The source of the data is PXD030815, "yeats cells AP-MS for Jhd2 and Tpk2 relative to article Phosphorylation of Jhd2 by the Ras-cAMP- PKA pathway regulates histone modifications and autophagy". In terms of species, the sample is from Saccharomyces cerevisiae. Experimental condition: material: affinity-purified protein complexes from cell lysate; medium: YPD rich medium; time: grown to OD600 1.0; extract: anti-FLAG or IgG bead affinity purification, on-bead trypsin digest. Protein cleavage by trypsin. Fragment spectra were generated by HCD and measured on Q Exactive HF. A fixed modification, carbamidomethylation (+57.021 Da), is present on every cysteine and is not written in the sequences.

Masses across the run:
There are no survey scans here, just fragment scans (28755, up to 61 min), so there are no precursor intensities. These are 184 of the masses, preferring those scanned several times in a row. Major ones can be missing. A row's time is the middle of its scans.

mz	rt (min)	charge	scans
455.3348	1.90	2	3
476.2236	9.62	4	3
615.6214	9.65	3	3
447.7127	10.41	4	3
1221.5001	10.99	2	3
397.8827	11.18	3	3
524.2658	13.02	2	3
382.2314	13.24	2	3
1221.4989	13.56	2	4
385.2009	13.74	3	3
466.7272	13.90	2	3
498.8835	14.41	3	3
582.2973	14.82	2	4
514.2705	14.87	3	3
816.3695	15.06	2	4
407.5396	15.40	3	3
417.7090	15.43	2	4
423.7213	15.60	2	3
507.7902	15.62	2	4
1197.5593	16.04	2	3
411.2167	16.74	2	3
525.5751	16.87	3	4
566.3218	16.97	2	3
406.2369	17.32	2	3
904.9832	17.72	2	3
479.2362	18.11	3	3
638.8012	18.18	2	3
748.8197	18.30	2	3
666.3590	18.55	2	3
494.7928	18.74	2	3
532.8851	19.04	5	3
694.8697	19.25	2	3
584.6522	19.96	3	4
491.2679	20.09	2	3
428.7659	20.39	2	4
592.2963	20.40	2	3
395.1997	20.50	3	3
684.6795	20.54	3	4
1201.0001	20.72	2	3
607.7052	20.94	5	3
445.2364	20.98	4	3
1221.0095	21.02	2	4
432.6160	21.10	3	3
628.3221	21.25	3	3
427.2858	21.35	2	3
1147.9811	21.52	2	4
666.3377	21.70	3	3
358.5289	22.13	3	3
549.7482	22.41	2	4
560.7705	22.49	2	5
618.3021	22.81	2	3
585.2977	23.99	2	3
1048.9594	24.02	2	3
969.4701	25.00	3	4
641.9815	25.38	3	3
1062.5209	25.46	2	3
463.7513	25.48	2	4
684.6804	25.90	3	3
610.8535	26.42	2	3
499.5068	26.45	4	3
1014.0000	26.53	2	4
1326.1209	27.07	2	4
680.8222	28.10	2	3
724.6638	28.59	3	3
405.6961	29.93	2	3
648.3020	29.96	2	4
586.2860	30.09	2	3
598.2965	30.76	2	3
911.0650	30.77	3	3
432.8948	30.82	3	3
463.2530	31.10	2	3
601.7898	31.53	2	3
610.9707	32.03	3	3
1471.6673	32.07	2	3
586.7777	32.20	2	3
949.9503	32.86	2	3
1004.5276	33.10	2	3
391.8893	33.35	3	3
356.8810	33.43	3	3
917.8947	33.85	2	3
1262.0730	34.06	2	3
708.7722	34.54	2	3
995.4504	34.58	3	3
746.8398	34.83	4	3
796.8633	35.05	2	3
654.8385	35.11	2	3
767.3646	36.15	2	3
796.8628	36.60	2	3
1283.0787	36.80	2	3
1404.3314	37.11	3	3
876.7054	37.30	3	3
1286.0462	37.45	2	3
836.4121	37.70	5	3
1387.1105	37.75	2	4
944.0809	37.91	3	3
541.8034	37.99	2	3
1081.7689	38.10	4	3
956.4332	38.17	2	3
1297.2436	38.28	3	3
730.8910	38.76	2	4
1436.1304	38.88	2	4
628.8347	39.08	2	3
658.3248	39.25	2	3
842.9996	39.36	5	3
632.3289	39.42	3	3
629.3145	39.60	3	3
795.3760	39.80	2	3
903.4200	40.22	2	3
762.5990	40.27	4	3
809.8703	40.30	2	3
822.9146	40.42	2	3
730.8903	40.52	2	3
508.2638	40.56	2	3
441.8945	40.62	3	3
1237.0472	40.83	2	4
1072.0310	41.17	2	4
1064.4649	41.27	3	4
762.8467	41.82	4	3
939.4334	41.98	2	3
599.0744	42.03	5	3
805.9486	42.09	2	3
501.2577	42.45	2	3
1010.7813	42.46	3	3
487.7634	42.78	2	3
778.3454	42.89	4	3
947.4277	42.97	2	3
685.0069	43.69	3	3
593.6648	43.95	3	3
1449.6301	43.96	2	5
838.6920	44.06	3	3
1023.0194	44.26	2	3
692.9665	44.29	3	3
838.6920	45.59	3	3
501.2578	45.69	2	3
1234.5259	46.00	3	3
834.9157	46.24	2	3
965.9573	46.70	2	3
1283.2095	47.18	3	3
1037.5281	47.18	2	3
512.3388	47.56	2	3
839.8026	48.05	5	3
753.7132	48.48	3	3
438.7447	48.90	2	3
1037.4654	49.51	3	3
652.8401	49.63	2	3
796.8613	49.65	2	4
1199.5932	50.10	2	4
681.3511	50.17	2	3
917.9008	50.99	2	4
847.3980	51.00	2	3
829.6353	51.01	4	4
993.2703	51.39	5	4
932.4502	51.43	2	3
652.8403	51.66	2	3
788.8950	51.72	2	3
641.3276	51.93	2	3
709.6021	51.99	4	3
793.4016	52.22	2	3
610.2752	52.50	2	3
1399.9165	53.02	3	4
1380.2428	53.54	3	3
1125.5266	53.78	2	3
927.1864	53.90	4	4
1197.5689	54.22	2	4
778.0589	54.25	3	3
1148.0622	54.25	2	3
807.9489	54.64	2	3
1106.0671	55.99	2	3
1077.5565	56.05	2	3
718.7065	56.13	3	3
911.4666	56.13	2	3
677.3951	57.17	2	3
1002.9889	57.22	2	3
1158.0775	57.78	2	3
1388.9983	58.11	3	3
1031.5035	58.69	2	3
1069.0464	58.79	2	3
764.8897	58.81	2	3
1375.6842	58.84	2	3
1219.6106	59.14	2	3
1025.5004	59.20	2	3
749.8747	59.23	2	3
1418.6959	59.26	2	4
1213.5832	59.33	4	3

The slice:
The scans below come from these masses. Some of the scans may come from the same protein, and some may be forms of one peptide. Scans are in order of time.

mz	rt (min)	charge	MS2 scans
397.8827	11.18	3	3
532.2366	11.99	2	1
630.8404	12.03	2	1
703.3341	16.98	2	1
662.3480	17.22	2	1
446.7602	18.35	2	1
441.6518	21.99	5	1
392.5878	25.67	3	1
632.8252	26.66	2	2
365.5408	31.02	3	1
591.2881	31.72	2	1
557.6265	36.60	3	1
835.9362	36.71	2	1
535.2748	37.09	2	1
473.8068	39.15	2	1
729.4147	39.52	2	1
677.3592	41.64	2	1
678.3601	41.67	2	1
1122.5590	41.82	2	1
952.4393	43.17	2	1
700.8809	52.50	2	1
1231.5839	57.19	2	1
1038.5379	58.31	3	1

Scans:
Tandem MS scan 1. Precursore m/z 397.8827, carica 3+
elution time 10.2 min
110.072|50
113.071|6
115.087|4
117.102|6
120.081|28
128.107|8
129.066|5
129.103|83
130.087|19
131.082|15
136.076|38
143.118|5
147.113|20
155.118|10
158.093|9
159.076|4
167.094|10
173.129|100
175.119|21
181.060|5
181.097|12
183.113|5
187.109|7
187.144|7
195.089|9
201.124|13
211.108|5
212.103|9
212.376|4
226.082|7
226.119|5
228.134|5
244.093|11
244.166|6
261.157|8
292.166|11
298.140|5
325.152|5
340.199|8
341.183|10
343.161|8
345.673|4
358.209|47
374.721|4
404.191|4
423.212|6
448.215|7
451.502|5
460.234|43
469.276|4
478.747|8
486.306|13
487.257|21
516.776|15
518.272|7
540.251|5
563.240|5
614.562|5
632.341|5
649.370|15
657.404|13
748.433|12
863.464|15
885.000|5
Fragment matches:
| m/z | ion |
|---|---|
| 147.113 | y1 |
| 261.157 | y2 |
| 131.082 | y2^2 |
| 358.209 | y3 |
| 486.306 | y4 |
| 649.370 | y5 |
| 748.433 | y6 |
| 374.721 | y6^2 |
| 863.464 | y7 |
| 201.124 | b2 |
| 129.103 | y1-H2O |
| 130.087 | y1-NH3 |
| 340.199 | y3-H2O |
| 341.183 | y3-NH3 |
| 469.276 | y4-NH3 |
| 632.341 | y5-NH3 |
| 487.257 | y8-H2O^2 |
| 183.113 | b2-H2O |
| 173.129 | a2 |
| 212.103 | internal PN |
| 228.134 | internal VQ |
| 244.093 | internal QD |
| 292.166 | internal YK |
| 343.161 | internal VQD |
| 136.076 | imm. Y |
Possible sequences: {"TVQDVYKPNK": 0.99}

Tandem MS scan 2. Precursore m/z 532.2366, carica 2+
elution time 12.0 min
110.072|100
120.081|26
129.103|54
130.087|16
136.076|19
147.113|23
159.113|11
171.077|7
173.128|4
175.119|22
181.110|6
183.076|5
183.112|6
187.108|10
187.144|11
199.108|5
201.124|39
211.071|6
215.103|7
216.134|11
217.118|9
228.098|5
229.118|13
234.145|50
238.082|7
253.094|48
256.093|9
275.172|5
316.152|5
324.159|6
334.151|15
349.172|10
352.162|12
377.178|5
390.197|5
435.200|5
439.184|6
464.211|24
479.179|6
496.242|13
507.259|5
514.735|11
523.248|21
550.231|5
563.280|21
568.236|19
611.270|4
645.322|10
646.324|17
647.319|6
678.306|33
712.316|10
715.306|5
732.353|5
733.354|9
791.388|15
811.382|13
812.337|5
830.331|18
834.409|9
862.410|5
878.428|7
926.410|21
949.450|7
Fragment matches:
| m/z | ion |
|---|---|
| 147.113 | y1 |
| 234.145 | y2 |
| 349.172 | y3 |
| 496.242 | y4 |
| 611.270 | y5 |
| 712.316 | y6 |
| 811.382 | y7 |
| 926.410 | y8 |
| 253.094 | b2 |
| 352.162 | b3 |
| 568.236 | b5 |
| 715.306 | b6 |
| 830.331 | b7 |
| 129.103 | y1-H2O |
| 130.087 | y1-NH3 |
| 216.134 | y2-H2O |
| 217.118 | y2-NH3 |
| 334.151 | b3-H2O |
| 435.200 | b4-H2O |
| 550.231 | b5-H2O |
| 173.128 | internal VT-CO |
| 183.112 | internal VT-H2O |
| 187.108 | internal DV-CO |
| 201.124 | internal VT |
| 215.103 | internal DV |
| 316.152 | internal DVT |
| 479.179 | internal TDFD |
| 110.072 | imm. H |
| 120.081 | imm. F |
Possible sequences: {"HDVTDFDSK": 0.99}

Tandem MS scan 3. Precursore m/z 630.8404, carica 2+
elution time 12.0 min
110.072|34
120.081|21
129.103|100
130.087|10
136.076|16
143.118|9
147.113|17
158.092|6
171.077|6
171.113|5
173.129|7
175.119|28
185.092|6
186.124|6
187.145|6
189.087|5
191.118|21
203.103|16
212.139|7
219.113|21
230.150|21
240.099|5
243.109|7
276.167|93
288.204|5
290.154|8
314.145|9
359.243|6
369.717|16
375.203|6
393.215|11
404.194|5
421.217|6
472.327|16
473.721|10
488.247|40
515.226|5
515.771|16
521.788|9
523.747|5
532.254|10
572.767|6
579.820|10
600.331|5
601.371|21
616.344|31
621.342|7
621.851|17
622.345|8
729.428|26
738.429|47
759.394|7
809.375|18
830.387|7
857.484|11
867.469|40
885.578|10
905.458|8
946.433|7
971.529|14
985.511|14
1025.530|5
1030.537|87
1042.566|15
Fragment matches:
| m/z | ion |
|---|---|
| 175.119 | y1 |
| 276.167 | y2 |
| 488.247 | y4 |
| 616.344 | y5 |
| 729.428 | y6 |
| 857.484 | y7 |
| 971.529 | y8 |
| 1042.566 | y9 |
| 521.788 | y9^2 |
| 219.113 | b2 |
| 290.154 | b3 |
| 404.194 | b4 |
| 532.254 | b5 |
| 985.511 | b9 |
| 158.092 | y1-NH3 |
| 1025.530 | y9-NH3 |
| 515.226 | b5-NH3 |
| 191.118 | a2 |
| 314.145 | internal ANQ |
| 120.081 | imm. F |
Possible sequences: {"AFANQIKPDTR": 0.99}

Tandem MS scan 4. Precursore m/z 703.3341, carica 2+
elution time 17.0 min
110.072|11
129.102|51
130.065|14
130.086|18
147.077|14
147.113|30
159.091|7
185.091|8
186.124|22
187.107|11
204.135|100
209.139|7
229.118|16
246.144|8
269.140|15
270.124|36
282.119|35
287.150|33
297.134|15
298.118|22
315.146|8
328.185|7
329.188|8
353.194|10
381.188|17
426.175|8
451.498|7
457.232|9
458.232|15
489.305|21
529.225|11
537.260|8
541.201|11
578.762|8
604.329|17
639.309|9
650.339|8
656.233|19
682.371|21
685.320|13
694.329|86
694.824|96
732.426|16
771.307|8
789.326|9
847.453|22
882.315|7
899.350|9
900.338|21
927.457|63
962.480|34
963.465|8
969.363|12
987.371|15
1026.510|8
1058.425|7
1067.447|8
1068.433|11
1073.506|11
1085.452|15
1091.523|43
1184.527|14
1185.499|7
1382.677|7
Fragment matches:
| m/z | ion |
|---|---|
| 147.113 | y1 |
| 204.135 | y2 |
| 489.305 | y5 |
| 604.329 | y6 |
| 732.426 | y7 |
| 847.453 | y8 |
| 962.480 | y9 |
| 1091.523 | y10 |
| 639.309 | y11^2 |
| 315.146 | b2 |
| 129.102 | y1-H2O |
| 130.086 | y1-NH3 |
| 186.124 | y2-H2O |
| 187.107 | y2-NH3 |
| 1073.506 | y10-H2O |
| 537.260 | y10-H2O^2 |
| 297.134 | b2-H2O |
| 298.118 | b2-NH3 |
| 426.175 | b3-H2O |
| 541.201 | b4-H2O |
| 656.233 | b5-H2O |
| 899.350 | b7-H2O |
| 900.338 | b7-NH3 |
| 987.371 | b8-NH3 |
| 1085.452 | b9-H2O |
| 1184.527 | b10-H2O |
| 1185.499 | b10-NH3 |
| 287.150 | a2 |
| 694.329 | precursor-H2O^2 |
| 694.824 | precursor-NH3^2 |
| 159.091 | imm. W |
Possible sequences: {"QWEDDKDSVVGK": 0.99}

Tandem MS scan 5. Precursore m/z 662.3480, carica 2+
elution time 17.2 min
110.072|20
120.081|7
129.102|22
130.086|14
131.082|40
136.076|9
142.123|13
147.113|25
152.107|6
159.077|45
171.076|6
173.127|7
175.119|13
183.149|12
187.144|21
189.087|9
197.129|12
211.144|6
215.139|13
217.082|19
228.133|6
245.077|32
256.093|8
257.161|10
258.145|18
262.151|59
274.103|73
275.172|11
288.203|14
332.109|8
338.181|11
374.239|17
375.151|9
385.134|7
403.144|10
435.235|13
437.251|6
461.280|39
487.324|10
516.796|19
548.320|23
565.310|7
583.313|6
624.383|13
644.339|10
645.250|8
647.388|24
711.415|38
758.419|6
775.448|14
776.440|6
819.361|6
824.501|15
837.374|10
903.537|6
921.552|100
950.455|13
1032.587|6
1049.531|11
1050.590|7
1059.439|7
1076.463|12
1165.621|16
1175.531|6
Fragment matches:
| m/z | ion |
|---|---|
| 147.113 | y1 |
| 275.172 | y2 |
| 374.239 | y3 |
| 487.324 | y4 |
| 624.383 | y5 |
| 711.415 | y6 |
| 824.501 | y7 |
| 921.552 | y8 |
| 461.280 | y8^2 |
| 1050.590 | y9 |
| 1165.621 | y10 |
| 583.313 | y10^2 |
| 159.077 | b2 |
| 274.103 | b3 |
| 403.144 | b4 |
| 837.374 | b8 |
| 950.455 | b9 |
| 1049.531 | b10 |
| 129.102 | y1-H2O |
| 130.086 | y1-NH3 |
| 257.161 | y2-H2O |
| 258.145 | y2-NH3 |
| 903.537 | y8-H2O |
| 1032.587 | y9-H2O |
| 516.796 | y9-H2O^2 |
| 256.093 | b3-H2O |
| 385.134 | b4-H2O |
| 819.361 | b8-H2O |
| 131.082 | a2 |
| 375.151 | a4 |
| 183.149 | internal PI-CO |
| 211.144 | internal PI |
| 217.082 | internal DE-CO |
| 228.133 | internal VQ |
| 245.077 | internal DE |
| 338.181 | internal ISH |
| 435.235 | internal PISH |
| 437.251 | internal SHIV |
| 548.320 | internal PISHI |
| 647.388 | internal PISHIV |
| 110.072 | imm. H |
Possible sequences: {"SADEPISHIVQK": 0.99}

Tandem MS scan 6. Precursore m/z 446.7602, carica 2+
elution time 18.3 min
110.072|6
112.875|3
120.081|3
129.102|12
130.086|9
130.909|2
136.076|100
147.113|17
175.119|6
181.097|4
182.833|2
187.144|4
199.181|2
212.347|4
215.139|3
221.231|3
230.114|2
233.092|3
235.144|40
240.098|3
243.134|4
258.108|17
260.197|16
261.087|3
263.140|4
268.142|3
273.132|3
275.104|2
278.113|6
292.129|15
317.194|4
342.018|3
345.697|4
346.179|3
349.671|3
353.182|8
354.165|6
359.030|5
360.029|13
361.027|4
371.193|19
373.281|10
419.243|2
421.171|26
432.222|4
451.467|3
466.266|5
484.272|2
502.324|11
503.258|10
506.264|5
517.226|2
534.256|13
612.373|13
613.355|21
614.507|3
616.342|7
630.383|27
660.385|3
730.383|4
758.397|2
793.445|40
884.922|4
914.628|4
Fragment matches:
| m/z | ion |
|---|---|
| 147.113 | y1 |
| 260.197 | y2 |
| 373.281 | y3 |
| 502.324 | y4 |
| 630.383 | y5 |
| 793.445 | y6 |
| 263.140 | b2 |
| 129.102 | y1-H2O |
| 130.086 | y1-NH3 |
| 612.373 | y5-H2O |
| 613.355 | y5-NH3 |
| 235.144 | a2 |
| 215.139 | internal EI-CO |
| 230.114 | internal QE-CO |
| 240.098 | internal QE-H2O |
| 243.134 | internal EI |
| 258.108 | internal QE |
| 292.129 | internal YQ |
| 353.182 | internal QEI-H2O |
| 371.193 | internal QEI |
| 421.171 | internal YQE |
| 534.256 | internal YQEI |
| 136.076 | imm. Y |
Possible sequences: {"VYQEIIK": 0.99}

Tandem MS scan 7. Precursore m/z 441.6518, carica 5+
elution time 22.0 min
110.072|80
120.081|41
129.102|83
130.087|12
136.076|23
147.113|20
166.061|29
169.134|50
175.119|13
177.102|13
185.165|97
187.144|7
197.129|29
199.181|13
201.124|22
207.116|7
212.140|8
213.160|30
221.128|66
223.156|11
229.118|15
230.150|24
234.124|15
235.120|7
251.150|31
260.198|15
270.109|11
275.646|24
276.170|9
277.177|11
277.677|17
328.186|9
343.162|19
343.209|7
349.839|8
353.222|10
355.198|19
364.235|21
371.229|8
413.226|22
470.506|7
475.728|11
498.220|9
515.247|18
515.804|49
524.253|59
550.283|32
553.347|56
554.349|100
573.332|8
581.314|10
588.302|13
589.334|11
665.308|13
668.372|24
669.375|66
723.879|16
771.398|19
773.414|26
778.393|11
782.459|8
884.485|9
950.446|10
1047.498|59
Fragment matches:
| m/z | ion |
|---|---|
| 175.119 | y1 |
| 276.170 | y2 |
| 413.226 | y3 |
| 207.116 | y3^2 |
| 550.283 | y4 |
| 275.646 | y4^2 |
| 665.308 | y5 |
| 778.393 | y6 |
| 950.446 | y8 |
| 475.728 | y8^2 |
| 1047.498 | y9 |
| 524.253 | y9^2 |
| 349.839 | y9^3 |
| 588.302 | y10^2 |
| 723.879 | y13^2 |
| 773.414 | y14^2 |
| 581.314 | y16^3 |
| 213.160 | b2 |
| 515.247 | y9-H2O^2 |
| 185.165 | a2 |
| 270.109 | internal PGD |
| 353.222 | internal PVVG |
| 364.235 | internal LIH |
| 371.229 | internal VGLT |
| 498.220 | internal PGDID |
| 110.072 | imm. H |
Possible sequences: {"VLIHPVVGLTKPGDIDHHTR": 0.99}

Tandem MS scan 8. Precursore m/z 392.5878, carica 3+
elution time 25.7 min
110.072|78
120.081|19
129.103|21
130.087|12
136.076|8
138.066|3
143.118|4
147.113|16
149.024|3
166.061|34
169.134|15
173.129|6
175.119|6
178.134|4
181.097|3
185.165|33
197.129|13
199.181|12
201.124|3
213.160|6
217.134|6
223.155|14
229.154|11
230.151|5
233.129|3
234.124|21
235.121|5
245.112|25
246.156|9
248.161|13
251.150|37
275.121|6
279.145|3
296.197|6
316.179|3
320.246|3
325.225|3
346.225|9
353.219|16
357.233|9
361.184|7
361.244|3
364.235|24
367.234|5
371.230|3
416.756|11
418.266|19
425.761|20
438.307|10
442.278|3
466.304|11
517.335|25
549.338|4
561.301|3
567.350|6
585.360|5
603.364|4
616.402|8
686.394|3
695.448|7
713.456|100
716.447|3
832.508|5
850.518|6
Fragment matches:
| m/z | ion |
|---|---|
| 147.113 | y1 |
| 248.161 | y2 |
| 361.244 | y3 |
| 418.266 | y4 |
| 517.335 | y5 |
| 616.402 | y6 |
| 713.456 | y7 |
| 357.233 | y7^2 |
| 850.518 | y8 |
| 425.761 | y8^2 |
| 213.160 | b2 |
| 129.103 | y1-H2O |
| 130.087 | y1-NH3 |
| 230.151 | y2-H2O |
| 201.124 | y4-NH3^2 |
| 695.448 | y7-H2O |
| 832.508 | y8-H2O |
| 416.756 | y8-H2O^2 |
| 185.165 | a2 |
| 169.134 | internal PV-CO |
| 197.129 | internal PV |
| 223.155 | internal IH-CO |
| 235.121 | internal HP |
| 251.150 | internal IH |
| 296.197 | internal PVV |
| 353.219 | internal PVVG |
| 364.235 | internal LIH |
| 371.230 | internal VGLT |
| 466.304 | internal PVVGL |
| 567.350 | internal PVVGLT |
| 110.072 | imm. H |
Possible sequences: {"VLIHPVVGLTK": 0.99}

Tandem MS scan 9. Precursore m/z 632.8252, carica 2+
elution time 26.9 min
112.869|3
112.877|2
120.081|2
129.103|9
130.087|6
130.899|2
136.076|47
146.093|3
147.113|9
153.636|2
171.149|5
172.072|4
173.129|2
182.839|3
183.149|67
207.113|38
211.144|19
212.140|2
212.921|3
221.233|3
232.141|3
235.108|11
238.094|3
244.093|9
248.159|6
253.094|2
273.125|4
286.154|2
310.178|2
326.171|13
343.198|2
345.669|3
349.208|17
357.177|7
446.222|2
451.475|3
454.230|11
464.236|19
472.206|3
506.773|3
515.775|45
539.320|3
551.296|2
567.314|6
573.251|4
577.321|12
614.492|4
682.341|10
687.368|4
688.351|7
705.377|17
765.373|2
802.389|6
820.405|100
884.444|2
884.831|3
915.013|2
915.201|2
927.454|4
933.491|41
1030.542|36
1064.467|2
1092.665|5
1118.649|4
Fragment matches:
| m/z | ion |
|---|---|
| 147.113 | y1 |
| 248.159 | y2 |
| 349.208 | y3 |
| 464.236 | y4 |
| 577.321 | y5 |
| 705.377 | y6 |
| 820.405 | y7 |
| 933.491 | y8 |
| 1030.542 | y9 |
| 515.775 | y9^2 |
| 551.296 | y10^2 |
| 235.108 | b2 |
| 129.103 | y1-H2O |
| 130.087 | y1-NH3 |
| 446.222 | y4-H2O |
| 687.368 | y6-H2O |
| 688.351 | y6-NH3 |
| 802.389 | y7-H2O |
| 506.773 | y9-H2O^2 |
| 207.113 | a2 |
| 183.149 | internal PI-CO |
| 211.144 | internal PI |
| 244.093 | internal DQ |
| 326.171 | internal PID |
| 357.177 | internal IDQ |
| 454.230 | internal PIDQ |
| 472.206 | internal DQID |
| 567.314 | internal PIDQI |
| 682.341 | internal PIDQID |
| 136.076 | imm. Y |
Possible sequences: {"YAPIDQIDTTK": 0.99}

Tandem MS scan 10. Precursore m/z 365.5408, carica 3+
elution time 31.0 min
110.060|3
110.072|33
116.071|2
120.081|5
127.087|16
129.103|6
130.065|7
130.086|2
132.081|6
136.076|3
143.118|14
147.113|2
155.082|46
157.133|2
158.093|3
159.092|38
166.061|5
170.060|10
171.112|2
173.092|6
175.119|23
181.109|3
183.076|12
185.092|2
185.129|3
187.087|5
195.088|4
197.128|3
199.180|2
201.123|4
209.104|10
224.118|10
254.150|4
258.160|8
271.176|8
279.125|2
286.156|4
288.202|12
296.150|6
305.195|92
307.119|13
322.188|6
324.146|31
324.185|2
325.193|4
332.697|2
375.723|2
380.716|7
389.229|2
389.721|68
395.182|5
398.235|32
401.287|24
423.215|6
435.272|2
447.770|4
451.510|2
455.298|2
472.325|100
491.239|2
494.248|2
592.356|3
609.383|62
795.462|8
Fragment matches:
| m/z | ion |
|---|---|
| 175.119 | y1 |
| 288.202 | y2 |
| 401.287 | y3 |
| 472.325 | y4 |
| 609.383 | y5 |
| 305.195 | y5^2 |
| 795.462 | y6 |
| 398.235 | y6^2 |
| 447.770 | y7^2 |
| 158.093 | y1-NH3 |
| 271.176 | y2-NH3 |
| 455.298 | y4-NH3 |
| 592.356 | y5-NH3 |
| 389.721 | y6-NH3^2 |
| 183.076 | b2-H2O |
| 173.092 | a2 |
| 143.118 | internal AV-CO |
| 157.133 | internal AI-CO |
| 171.112 | internal AV |
| 181.109 | internal HA-CO |
| 185.129 | internal AI |
| 209.104 | internal HA |
| 258.160 | internal VW-CO |
| 286.156 | internal VW |
| 296.150 | internal WH-CO |
| 322.188 | internal HAI |
| 324.146 | internal WH |
| 395.182 | internal WHA |
| 423.215 | internal VWH |
| 435.272 | internal HAII |
| 494.248 | internal AVWH |
| 110.072 | imm. H |
| 159.092 | imm. W |
Possible sequences: {"EAVWHAIIR": 0.99}

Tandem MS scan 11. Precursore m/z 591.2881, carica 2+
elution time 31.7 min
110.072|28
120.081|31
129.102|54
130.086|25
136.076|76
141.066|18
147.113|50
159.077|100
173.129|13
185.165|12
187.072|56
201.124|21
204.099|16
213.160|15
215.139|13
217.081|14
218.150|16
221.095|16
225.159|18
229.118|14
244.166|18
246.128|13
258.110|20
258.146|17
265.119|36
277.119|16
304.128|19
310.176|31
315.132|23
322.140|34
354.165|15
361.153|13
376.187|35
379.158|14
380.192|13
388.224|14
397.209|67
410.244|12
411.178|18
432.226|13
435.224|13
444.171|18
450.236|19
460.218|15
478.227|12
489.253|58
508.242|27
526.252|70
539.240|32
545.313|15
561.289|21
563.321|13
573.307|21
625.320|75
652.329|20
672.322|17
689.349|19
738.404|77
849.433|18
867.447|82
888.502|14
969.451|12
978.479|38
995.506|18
Fragment matches:
| m/z | ion |
|---|---|
| 147.113 | y1 |
| 310.176 | y2 |
| 397.209 | y3 |
| 526.252 | y4 |
| 625.320 | y5 |
| 738.404 | y6 |
| 867.447 | y7 |
| 995.506 | y8 |
| 187.072 | b2 |
| 315.132 | b3 |
| 444.171 | b4 |
| 129.102 | y1-H2O |
| 130.086 | y1-NH3 |
| 508.242 | y4-H2O |
| 849.433 | y7-H2O |
| 978.479 | y8-NH3 |
| 489.253 | y8-H2O^2 |
| 159.077 | a2 |
| 185.165 | internal LV-CO |
| 201.124 | internal VE-CO |
| 213.160 | internal LV |
| 217.081 | internal ES |
| 229.118 | internal VE |
| 258.110 | internal QE |
| 136.076 | imm. Y |
Possible sequences: {"DAQELVESYK": 0.99}

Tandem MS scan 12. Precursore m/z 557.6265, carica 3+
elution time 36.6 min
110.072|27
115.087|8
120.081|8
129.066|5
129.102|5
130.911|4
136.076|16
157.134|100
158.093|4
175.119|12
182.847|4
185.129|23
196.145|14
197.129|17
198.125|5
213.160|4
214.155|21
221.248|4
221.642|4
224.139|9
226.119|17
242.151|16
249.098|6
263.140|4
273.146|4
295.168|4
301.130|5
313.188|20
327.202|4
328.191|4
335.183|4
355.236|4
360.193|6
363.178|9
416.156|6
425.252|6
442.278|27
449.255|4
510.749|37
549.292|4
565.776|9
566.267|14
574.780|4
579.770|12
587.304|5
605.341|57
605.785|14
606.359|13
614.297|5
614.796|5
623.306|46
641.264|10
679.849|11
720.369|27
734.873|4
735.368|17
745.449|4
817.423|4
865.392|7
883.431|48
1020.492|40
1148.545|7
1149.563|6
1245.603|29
Fragment matches:
| m/z | ion |
|---|---|
| 175.119 | y1 |
| 442.278 | y4 |
| 221.642 | y4^2 |
| 605.341 | y5 |
| 720.369 | y6 |
| 883.431 | y7 |
| 1020.492 | y8 |
| 510.749 | y8^2 |
| 1148.545 | y9 |
| 574.780 | y9^2 |
| 1245.603 | y10 |
| 623.306 | y10^2 |
| 679.849 | y11^2 |
| 185.129 | b2 |
| 313.188 | b3 |
| 158.093 | y1-NH3 |
| 425.252 | y4-NH3 |
| 565.776 | y9-H2O^2 |
| 566.267 | y9-NH3^2 |
| 614.297 | y10-H2O^2 |
| 614.796 | y10-NH3^2 |
| 734.873 | y12-H2O^2 |
| 735.368 | y12-NH3^2 |
| 157.134 | a2 |
| 198.125 | internal PQ-CO |
| 214.155 | internal IQ-CO |
| 226.119 | internal PQ |
| 242.151 | internal IQ |
| 301.130 | internal HY |
| 355.236 | internal IQL |
| 363.178 | internal PQH |
| 416.156 | internal HYD |
| 110.072 | imm. H |
| 136.076 | imm. Y |
Possible sequences: {"AIQLPQHYDYPGLR": 0.99}

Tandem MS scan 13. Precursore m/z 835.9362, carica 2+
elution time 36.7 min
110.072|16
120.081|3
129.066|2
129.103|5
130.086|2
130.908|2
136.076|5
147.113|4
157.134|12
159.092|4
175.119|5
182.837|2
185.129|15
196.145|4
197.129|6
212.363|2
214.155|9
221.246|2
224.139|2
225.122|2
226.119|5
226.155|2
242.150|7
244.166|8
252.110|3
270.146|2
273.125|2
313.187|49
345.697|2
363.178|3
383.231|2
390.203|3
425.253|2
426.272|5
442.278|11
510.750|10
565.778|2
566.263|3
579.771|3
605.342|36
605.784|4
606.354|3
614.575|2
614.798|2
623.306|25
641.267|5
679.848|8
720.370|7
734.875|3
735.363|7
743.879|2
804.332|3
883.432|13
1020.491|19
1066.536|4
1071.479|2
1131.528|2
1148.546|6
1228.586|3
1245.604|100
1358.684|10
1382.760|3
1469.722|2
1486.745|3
Same neutral mass as scan 12, at another charge and at about the same time. Shared peaks include scan 12's y6, y7, y8, y8^2, y9, y10, y10^2 and y11^2.
Fragment matches:
| m/z | ion |
|---|---|
| 175.119 | y1 |
| 442.278 | y4 |
| 605.342 | y5 |
| 720.370 | y6 |
| 883.432 | y7 |
| 1020.491 | y8 |
| 510.750 | y8^2 |
| 1148.546 | y9 |
| 1245.604 | y10 |
| 623.306 | y10^2 |
| 1358.684 | y11 |
| 679.848 | y11^2 |
| 1486.745 | y12 |
| 743.879 | y12^2 |
| 185.129 | b2 |
| 313.187 | b3 |
| 426.272 | b4 |
| 1066.536 | b9 |
| 425.253 | y4-NH3 |
| 1131.528 | y9-NH3 |
| 565.778 | y9-H2O^2 |
| 566.263 | y9-NH3^2 |
| 1228.586 | y10-NH3 |
| 614.798 | y10-NH3^2 |
| 1469.722 | y12-NH3 |
| 734.875 | y12-H2O^2 |
| 735.363 | y12-NH3^2 |
| 157.134 | a2 |
| 214.155 | internal IQ-CO |
| 226.119 | internal PQ |
| 242.150 | internal IQ |
| 363.178 | internal PQH |
| 641.267 | internal PQHYD |
| 804.332 | internal PQHYDY |
| 110.072 | imm. H |
| 136.076 | imm. Y |
Possible sequences: {"AIQLPQHYDYPGLR": 0.99}

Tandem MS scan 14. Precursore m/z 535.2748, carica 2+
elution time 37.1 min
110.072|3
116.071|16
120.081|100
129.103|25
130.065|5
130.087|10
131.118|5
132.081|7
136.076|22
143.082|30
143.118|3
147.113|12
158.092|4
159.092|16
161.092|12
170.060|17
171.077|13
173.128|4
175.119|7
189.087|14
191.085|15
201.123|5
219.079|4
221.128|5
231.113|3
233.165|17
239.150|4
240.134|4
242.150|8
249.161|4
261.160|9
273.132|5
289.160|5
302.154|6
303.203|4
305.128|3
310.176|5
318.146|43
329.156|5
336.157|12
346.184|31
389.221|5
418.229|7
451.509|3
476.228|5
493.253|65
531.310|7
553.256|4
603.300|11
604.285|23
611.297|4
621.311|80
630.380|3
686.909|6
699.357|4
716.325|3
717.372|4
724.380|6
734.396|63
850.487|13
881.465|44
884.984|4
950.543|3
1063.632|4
Fragment matches:
| m/z | ion |
|---|---|
| 175.119 | y1 |
| 289.160 | y3 |
| 346.184 | y4 |
| 493.253 | y5 |
| 621.311 | y6 |
| 734.396 | y7 |
| 881.465 | y8 |
| 189.087 | b2 |
| 336.157 | b3 |
| 158.092 | y1-NH3 |
| 329.156 | y4-NH3 |
| 476.228 | y5-NH3 |
| 604.285 | y6-NH3 |
| 717.372 | y7-NH3 |
| 171.077 | b2-H2O |
| 318.146 | b3-H2O |
| 161.092 | a2 |
| 233.165 | internal FL-CO |
| 242.150 | internal LQ |
| 261.160 | internal FL |
| 389.221 | internal FLQ |
| 120.081 | imm. F |
Possible sequences: {"STFLQFGGGR": 0.99}

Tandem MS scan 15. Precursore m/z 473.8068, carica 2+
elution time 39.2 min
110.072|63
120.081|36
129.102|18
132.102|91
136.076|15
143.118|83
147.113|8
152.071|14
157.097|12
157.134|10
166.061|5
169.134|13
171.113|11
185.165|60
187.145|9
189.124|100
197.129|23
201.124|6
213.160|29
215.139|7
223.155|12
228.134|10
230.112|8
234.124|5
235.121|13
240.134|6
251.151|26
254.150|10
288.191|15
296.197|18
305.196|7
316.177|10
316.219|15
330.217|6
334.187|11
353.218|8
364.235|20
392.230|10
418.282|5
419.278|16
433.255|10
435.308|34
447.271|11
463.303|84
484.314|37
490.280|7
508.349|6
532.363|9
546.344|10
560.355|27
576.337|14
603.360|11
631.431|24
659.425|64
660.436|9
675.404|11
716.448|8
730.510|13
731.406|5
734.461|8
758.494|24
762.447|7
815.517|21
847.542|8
Against scan 8, this peptide measures about 229.14 Da lighter. The peaks in common include scan 8's b2. Moved by the same mass: scan 8's y3 to 132.102 (y1 here), y4 to 189.124 (y2 here), y5 to 288.191 (y3 here), y7 to 484.314 (y5 here).
Fragment matches:
| m/z | ion |
|---|---|
| 132.102 | y1 |
| 189.124 | y2 |
| 288.191 | y3 |
| 484.314 | y5 |
| 734.461 | y7 |
| 847.542 | y8 |
| 213.160 | b2 |
| 463.303 | b4 |
| 560.355 | b5 |
| 659.425 | b6 |
| 330.217 | b6^2 |
| 758.494 | b7 |
| 815.517 | b8 |
| 171.113 | y2-H2O |
| 185.165 | a2 |
| 435.308 | a4 |
| 532.363 | a5 |
| 631.431 | a6 |
| 129.102 | internal VG-CO |
| 157.097 | internal VG |
| 169.134 | internal PV-CO |
| 197.129 | internal PV |
| 223.155 | internal IH-CO |
| 235.121 | internal HP |
| 251.151 | internal IH |
| 296.197 | internal PVV |
| 334.187 | internal HPV |
| 353.218 | internal PVVG |
| 364.235 | internal LIH |
| 433.255 | internal HPVV |
| 447.271 | internal IHPV |
| 110.072 | imm. H |
Possible sequences: {"VLIHPVVGL": 0.99}

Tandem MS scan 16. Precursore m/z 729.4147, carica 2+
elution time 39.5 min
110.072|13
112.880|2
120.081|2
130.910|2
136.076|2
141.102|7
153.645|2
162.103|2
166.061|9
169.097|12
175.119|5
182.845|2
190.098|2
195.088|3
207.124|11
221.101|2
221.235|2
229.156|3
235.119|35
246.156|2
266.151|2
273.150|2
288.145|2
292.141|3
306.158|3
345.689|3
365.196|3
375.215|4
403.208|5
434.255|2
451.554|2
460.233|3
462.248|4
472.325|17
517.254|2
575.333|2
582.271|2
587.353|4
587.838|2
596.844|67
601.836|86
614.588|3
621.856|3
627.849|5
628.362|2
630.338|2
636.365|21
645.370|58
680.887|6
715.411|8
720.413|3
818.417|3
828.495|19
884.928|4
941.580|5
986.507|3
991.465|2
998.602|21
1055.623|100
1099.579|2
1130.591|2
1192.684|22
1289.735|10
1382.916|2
Fragment matches:
| m/z | ion |
|---|---|
| 175.119 | y1 |
| 246.156 | y2 |
| 472.325 | y4 |
| 587.353 | y5 |
| 715.411 | y6 |
| 828.495 | y7 |
| 941.580 | y8 |
| 998.602 | y9 |
| 1055.623 | y10 |
| 1192.684 | y11 |
| 596.844 | y11^2 |
| 1289.735 | y12 |
| 645.370 | y12^2 |
| 680.887 | y13^2 |
| 169.097 | b2 |
| 266.151 | b3 |
| 403.208 | b4 |
| 460.233 | b5 |
| 517.254 | b6 |
| 630.338 | b7 |
| 986.507 | b10 |
| 587.838 | y11-H2O^2 |
| 636.365 | y12-H2O^2 |
| 141.102 | a2 |
| 375.215 | a4 |
| 720.413 | precursor-H2O^2 |
| 195.088 | internal HG |
| 207.124 | internal PH-CO |
| 235.119 | internal PH |
| 292.141 | internal PHG |
| 306.158 | internal APH |
| 365.196 | internal HGGI |
| 462.248 | internal PHGGI |
| 575.333 | internal PHGGIL |
| 110.072 | imm. H |
Possible sequences: {"PAPHGGILQDLIAR": 0.99}

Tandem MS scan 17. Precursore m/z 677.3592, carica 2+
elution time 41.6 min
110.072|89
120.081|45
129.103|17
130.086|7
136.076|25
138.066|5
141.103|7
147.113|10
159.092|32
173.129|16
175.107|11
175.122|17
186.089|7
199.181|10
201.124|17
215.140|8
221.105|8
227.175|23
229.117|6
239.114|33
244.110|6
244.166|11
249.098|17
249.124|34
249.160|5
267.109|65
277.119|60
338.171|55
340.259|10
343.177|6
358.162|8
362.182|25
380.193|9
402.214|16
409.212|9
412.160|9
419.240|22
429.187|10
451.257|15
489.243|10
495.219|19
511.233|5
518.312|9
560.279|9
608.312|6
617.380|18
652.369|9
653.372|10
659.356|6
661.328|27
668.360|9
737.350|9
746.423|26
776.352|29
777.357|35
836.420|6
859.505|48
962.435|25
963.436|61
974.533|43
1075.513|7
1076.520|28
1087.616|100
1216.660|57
Fragment matches:
| m/z | ion |
|---|---|
| 175.122 | y1 |
| 419.240 | y3 |
| 518.312 | y4 |
| 617.380 | y5 |
| 746.423 | y6 |
| 859.505 | y7 |
| 974.533 | y8 |
| 1087.616 | y9 |
| 1216.660 | y10 |
| 267.109 | b2 |
| 380.193 | b3 |
| 495.219 | b4 |
| 608.312 | b5 |
| 737.350 | b6 |
| 836.420 | b7 |
| 402.214 | y3-NH3 |
| 249.098 | b2-H2O |
| 362.182 | b3-H2O |
| 239.114 | a2 |
| 668.360 | precursor-H2O^2 |
| 201.124 | internal LD-CO |
| 229.117 | internal LD |
| 358.162 | internal ELD |
| 110.072 | imm. H |
| 120.081 | imm. F |
Possible sequences: {"HELDIEVVPFR": 0.99}
Probably co-isolated: FEIWDTAGQER (2+), giving b2 277.119, y4 489.243, y5 560.279, y6 661.328, y7 776.352, y8 962.435, y9 1075.513

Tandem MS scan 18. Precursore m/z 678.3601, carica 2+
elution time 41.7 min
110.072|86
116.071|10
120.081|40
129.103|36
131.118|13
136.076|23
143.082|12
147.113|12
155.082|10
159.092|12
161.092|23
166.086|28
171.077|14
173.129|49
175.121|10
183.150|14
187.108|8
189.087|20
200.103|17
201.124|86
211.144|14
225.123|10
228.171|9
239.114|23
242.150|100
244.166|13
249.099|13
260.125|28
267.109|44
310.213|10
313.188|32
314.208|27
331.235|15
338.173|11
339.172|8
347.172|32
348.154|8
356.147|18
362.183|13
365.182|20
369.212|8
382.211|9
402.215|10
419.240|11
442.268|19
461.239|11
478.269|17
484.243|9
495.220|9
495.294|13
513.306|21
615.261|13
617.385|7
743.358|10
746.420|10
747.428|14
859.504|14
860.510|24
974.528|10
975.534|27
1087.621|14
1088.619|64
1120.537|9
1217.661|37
Fragment matches:
| m/z | ion |
|---|---|
| 175.121 | y1 |
| 419.240 | y3 |
| 746.420 | y6 |
| 859.504 | y7 |
| 974.528 | y8 |
| 1087.621 | y9 |
| 267.109 | b2 |
| 495.220 | b4 |
| 402.215 | y3-NH3 |
| 249.099 | b2-H2O |
| 362.183 | b3-H2O |
| 239.114 | a2 |
| 110.072 | imm. H |
| 120.081 | imm. F |
| 747.428 | y6 isotope |
| 860.510 | y7 isotope |
| 975.534 | y8 isotope |
| 1088.619 | y9 isotope |
Possible sequences: {"HELDIEVVPFR as its M+2 isotope": 0.90}

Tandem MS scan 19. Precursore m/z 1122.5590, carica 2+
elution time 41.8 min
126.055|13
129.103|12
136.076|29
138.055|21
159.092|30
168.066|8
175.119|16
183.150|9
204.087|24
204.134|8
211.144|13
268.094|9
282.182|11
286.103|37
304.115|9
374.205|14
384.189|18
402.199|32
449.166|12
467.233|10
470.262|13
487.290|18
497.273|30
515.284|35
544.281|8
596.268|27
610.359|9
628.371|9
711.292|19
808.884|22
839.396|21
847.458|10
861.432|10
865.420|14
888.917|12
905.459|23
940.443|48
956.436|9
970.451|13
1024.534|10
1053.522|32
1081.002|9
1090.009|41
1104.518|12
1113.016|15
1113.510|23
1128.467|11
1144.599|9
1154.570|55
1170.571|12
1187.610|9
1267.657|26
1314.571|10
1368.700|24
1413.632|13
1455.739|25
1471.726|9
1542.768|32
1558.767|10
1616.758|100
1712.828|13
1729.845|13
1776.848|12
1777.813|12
Fragment matches:
| m/z | ion |
|---|---|
| 204.134 | y2 |
| 847.458 | y8 |
| 1616.758 | y14 |
| 808.884 | y14^2 |
| 1729.845 | y15 |
| 865.420 | y15^2 |
| 402.199 | b5 |
| 515.284 | b6 |
| 628.371 | b7 |
| 129.103 | y1-H2O |
| 1712.828 | y15-NH3 |
| 384.189 | b5-H2O |
| 497.273 | b6-H2O |
| 610.359 | b7-H2O |
| 374.205 | a5 |
| 487.290 | a6 |
| 159.092 | imm. W |
Possible sequences: {"SGSGLIIPNQWEDDKDSVVGK": 0.90}

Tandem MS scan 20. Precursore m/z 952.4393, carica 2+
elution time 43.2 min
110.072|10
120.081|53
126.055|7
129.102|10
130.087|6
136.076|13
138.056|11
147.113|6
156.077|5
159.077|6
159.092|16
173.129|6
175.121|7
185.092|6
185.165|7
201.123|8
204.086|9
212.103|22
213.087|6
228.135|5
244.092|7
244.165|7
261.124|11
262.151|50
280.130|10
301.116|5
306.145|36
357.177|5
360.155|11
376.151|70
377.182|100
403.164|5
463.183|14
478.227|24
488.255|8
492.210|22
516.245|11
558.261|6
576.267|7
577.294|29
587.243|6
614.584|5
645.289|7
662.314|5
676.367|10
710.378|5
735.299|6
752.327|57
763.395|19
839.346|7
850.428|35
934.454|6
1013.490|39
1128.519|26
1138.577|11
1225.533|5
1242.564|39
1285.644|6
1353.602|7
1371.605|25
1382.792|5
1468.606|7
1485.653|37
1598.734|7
Fragment matches:
| m/z | ion |
|---|---|
| 175.121 | y1 |
| 262.151 | y2 |
| 377.182 | y3 |
| 478.227 | y4 |
| 577.294 | y5 |
| 676.367 | y6 |
| 763.395 | y7 |
| 850.428 | y8 |
| 1013.490 | y9 |
| 1128.519 | y10 |
| 1242.564 | y11 |
| 1371.605 | y12 |
| 1485.653 | y13 |
| 1598.734 | y14 |
| 159.077 | b2 |
| 306.145 | b3 |
| 662.314 | b6 |
| 360.155 | y3-NH3 |
| 1225.533 | y11-NH3 |
| 1353.602 | y12-H2O |
| 516.245 | b5-NH3 |
| 645.289 | b6-NH3 |
| 173.129 | internal VT-CO |
| 201.123 | internal VT |
| 228.135 | internal LN |
| 244.092 | internal NE |
| 357.177 | internal LNE |
| 120.081 | imm. F |
| 136.076 | imm. Y |
Possible sequences: {"TGFLNENDYSSVVTDSR": 0.99}

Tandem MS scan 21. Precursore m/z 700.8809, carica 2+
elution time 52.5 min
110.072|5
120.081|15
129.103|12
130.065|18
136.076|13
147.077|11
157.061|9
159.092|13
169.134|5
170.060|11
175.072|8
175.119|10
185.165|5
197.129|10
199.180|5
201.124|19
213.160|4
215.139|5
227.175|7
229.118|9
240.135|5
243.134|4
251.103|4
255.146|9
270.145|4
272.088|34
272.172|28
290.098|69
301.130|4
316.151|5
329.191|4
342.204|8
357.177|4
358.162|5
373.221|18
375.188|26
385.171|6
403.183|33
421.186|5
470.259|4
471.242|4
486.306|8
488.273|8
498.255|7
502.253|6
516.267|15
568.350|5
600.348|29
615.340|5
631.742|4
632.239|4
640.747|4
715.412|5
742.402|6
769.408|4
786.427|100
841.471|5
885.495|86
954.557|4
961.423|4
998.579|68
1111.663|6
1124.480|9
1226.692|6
Fragment matches:
| m/z | ion |
|---|---|
| 175.119 | y1 |
| 272.172 | y2 |
| 373.221 | y3 |
| 486.306 | y4 |
| 600.348 | y5 |
| 786.427 | y6 |
| 885.495 | y7 |
| 998.579 | y8 |
| 1111.663 | y9 |
| 1226.692 | y10 |
| 175.072 | b2 |
| 290.098 | b3 |
| 403.183 | b4 |
| 516.267 | b5 |
| 615.340 | b6 |
| 255.146 | y2-NH3 |
| 769.408 | y6-NH3 |
| 157.061 | b2-H2O |
| 272.088 | b3-H2O |
| 385.171 | b4-H2O |
| 498.255 | b5-H2O |
| 147.077 | a2 |
| 375.188 | a4 |
| 488.273 | a5 |
| 185.165 | internal LV-CO |
| 197.129 | internal LT-H2O |
| 199.180 | internal IL-CO |
| 201.124 | internal DI-CO |
| 213.160 | internal LV |
| 215.139 | internal LT |
| 227.175 | internal IL |
| 229.118 | internal DI |
| 301.130 | internal WN |
| 316.151 | internal SDI |
| 342.204 | internal DIL |
| 159.092 | imm. W |
Possible sequences: {"SSDILVWNLTPR": 0.99}

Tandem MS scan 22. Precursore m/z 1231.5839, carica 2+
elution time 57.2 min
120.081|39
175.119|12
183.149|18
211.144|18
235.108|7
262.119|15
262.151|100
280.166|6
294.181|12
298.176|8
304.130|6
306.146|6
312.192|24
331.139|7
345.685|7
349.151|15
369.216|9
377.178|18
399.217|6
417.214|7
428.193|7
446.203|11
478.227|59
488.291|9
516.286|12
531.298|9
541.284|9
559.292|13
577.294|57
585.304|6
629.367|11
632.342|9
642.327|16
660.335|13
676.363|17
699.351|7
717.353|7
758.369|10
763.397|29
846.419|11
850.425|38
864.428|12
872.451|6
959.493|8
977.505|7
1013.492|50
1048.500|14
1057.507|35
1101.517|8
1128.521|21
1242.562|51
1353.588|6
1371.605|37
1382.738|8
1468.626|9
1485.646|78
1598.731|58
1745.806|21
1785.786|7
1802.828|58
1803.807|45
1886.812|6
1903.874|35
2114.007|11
Relative to scan 20, the neutral mass is about 558.29 Da heavier. Shared peaks include scan 20's y7, y8, y9, y10, y11, y12, y13 and y14. Shifted by that mass: scan 20's b2 to 717.353 (b8 here), b3 to 864.428 (b9 here).
Fragment matches:
| m/z | ion |
|---|---|
| 175.119 | y1 |
| 262.151 | y2 |
| 377.178 | y3 |
| 478.227 | y4 |
| 577.294 | y5 |
| 676.363 | y6 |
| 763.397 | y7 |
| 850.425 | y8 |
| 1013.492 | y9 |
| 1128.521 | y10 |
| 1242.562 | y11 |
| 1371.605 | y12 |
| 1485.646 | y13 |
| 1598.731 | y14 |
| 1745.806 | y15 |
| 1802.828 | y16 |
| 1903.874 | y17 |
| 2114.007 | y19 |
| 1057.507 | y19^2 |
| 262.119 | b3 |
| 349.151 | b4 |
| 446.203 | b5 |
| 559.292 | b6 |
| 660.335 | b7 |
| 717.353 | b8 |
| 864.428 | b9 |
| 977.505 | b10 |
| 1353.588 | y12-H2O |
| 1468.626 | y13-NH3 |
| 1785.786 | y16-NH3 |
| 1048.500 | y19-H2O^2 |
| 331.139 | b4-H2O |
| 428.193 | b5-H2O |
| 642.327 | b7-H2O |
| 699.351 | b8-H2O |
| 846.419 | b9-H2O |
| 959.493 | b10-H2O |
| 632.342 | a7 |
| 183.149 | internal PL-CO |
| 211.144 | internal PL |
| 235.108 | internal FS |
| 280.166 | internal SPL-H2O |
| 294.181 | internal PLT-H2O |
| 298.176 | internal SPL |
| 306.146 | internal TGF |
| 312.192 | internal PLT |
| 369.216 | internal PLTG |
| 516.286 | internal PLTGF |
| 629.367 | internal PLTGFL |
| 120.081 | imm. F |
Possible sequences: {"GGFSPLTGFLNENDYSSVVTDSR": 0.90}

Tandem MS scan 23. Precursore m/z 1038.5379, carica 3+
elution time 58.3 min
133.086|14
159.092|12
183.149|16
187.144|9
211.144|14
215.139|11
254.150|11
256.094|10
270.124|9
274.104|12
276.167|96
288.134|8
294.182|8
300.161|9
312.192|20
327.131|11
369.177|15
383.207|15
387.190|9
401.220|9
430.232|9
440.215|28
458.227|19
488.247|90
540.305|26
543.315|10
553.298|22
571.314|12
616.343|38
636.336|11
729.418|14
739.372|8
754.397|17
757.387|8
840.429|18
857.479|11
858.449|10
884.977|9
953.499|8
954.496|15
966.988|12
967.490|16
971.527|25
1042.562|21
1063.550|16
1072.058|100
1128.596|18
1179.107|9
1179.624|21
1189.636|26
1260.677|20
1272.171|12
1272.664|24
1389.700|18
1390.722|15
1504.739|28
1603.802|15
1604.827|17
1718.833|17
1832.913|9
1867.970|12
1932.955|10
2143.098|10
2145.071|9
Compared with scan 3, this peptide measures about 1852.93 Da heavier. Recurring here: scan 3's y2, y4, y5, y6, y7 and y9. Moved by the same mass: that scan's b3 to 2143.098 (b20 here).
Fragment matches:
| m/z | ion |
|---|---|
| 276.167 | y2 |
| 488.247 | y4 |
| 616.343 | y5 |
| 729.418 | y6 |
| 857.479 | y7 |
| 1042.562 | y9 |
| 1189.636 | y10 |
| 1260.677 | y11 |
| 1389.700 | y12 |
| 1504.739 | y13 |
| 1603.802 | y14 |
| 1718.833 | y15 |
| 1932.955 | y17 |
| 966.988 | y17^2 |
| 1072.058 | y19^2 |
| 1128.596 | y20^2 |
| 1179.107 | y21^2 |
| 1272.171 | y22^2 |
| 300.161 | b3 |
| 458.227 | b5 |
| 571.314 | b6 |
| 757.387 | b7 |
| 858.449 | b8 |
| 971.527 | b9 |
| 2143.098 | b20 |
| 954.496 | y8-NH3 |
| 1063.550 | y19-NH3^2 |
| 440.215 | b5-H2O |
| 553.298 | b6-H2O |
| 739.372 | b7-H2O |
| 840.429 | b8-H2O |
| 953.499 | b9-H2O |
| 430.232 | a5 |
| 543.315 | a6 |
| 183.149 | internal IP-CO |
| 187.144 | internal TL-CO |
| 211.144 | internal IP |
| 215.139 | internal TL |
| 256.094 | internal DGT-H2O |
| 270.124 | internal WT-H2O |
| 274.104 | internal DGT |
| 288.134 | internal WT |
| 294.182 | internal TIP-H2O |
| 312.192 | internal TIP |
| 383.207 | internal TLW-H2O |
| 387.190 | internal DGTL |
| 401.220 | internal TLW |
| 540.305 | internal PITLD |
| 159.092 | imm. W |
| 967.490 | y17^2 isotope |
| 1272.664 | y22^2 isotope |
Possible sequences: {"LADGTLWTIPITLDVDEAFANQIKPDTR": 0.90}

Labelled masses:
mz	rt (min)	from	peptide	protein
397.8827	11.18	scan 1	TVQDVYKPNK	MET3
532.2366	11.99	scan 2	HDVTDFDSK	MRP8
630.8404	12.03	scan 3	AFANQIKPDTR	MET3
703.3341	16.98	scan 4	QWEDDKDSVVGK	MET3
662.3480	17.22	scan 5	SADEPISHIVQK	MET3
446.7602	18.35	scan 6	VYQEIIK	MET3
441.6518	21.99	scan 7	VLIHPVVGLTKPGDIDHHTR	MET3
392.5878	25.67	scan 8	VLIHPVVGLTK	MET3
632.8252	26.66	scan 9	YAPIDQIDTTK	MET3
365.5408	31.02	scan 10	EAVWHAIIR	MET3
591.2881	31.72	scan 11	DAQELVESYK	MET3
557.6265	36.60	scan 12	AIQLPQHYDYPGLR	MET3
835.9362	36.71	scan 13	AIQLPQHYDYPGLR	MET3
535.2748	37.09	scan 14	STFLQFGGGR	MET3
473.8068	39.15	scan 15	VLIHPVVGL	MET3
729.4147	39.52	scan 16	PAPHGGILQDLIAR	MET3
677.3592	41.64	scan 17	HELDIEVVPFR	MET3
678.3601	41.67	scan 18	HELDIEVVPFR as its M+2 isotope	MET3
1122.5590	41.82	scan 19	SGSGLIIPNQWEDDKDSVVGK	MET3
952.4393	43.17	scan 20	TGFLNENDYSSVVTDSR	MET3
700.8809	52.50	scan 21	SSDILVWNLTPR	MET3
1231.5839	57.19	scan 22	GGFSPLTGFLNENDYSSVVTDSR	MET3
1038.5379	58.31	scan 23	LADGTLWTIPITLDVDEAFANQIKPDTR	MET3

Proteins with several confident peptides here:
- Scans 1, 3, 4, 5, 6, 7, 8, 9, 10, 11, 12, 13, 14, 15, 16, 17, 18, 19, 20, 21, 22 and 23: 20 peptides of Sulfate adenylyltransferase (MET3, P08536). These scans cover residues 2-15, 29-40, 51-101, 116-125, 160-173, 219-238, 241-247, 270-278, 309-329, 340-350, 417-426, 449-469 and 487-498 of its 511 residues.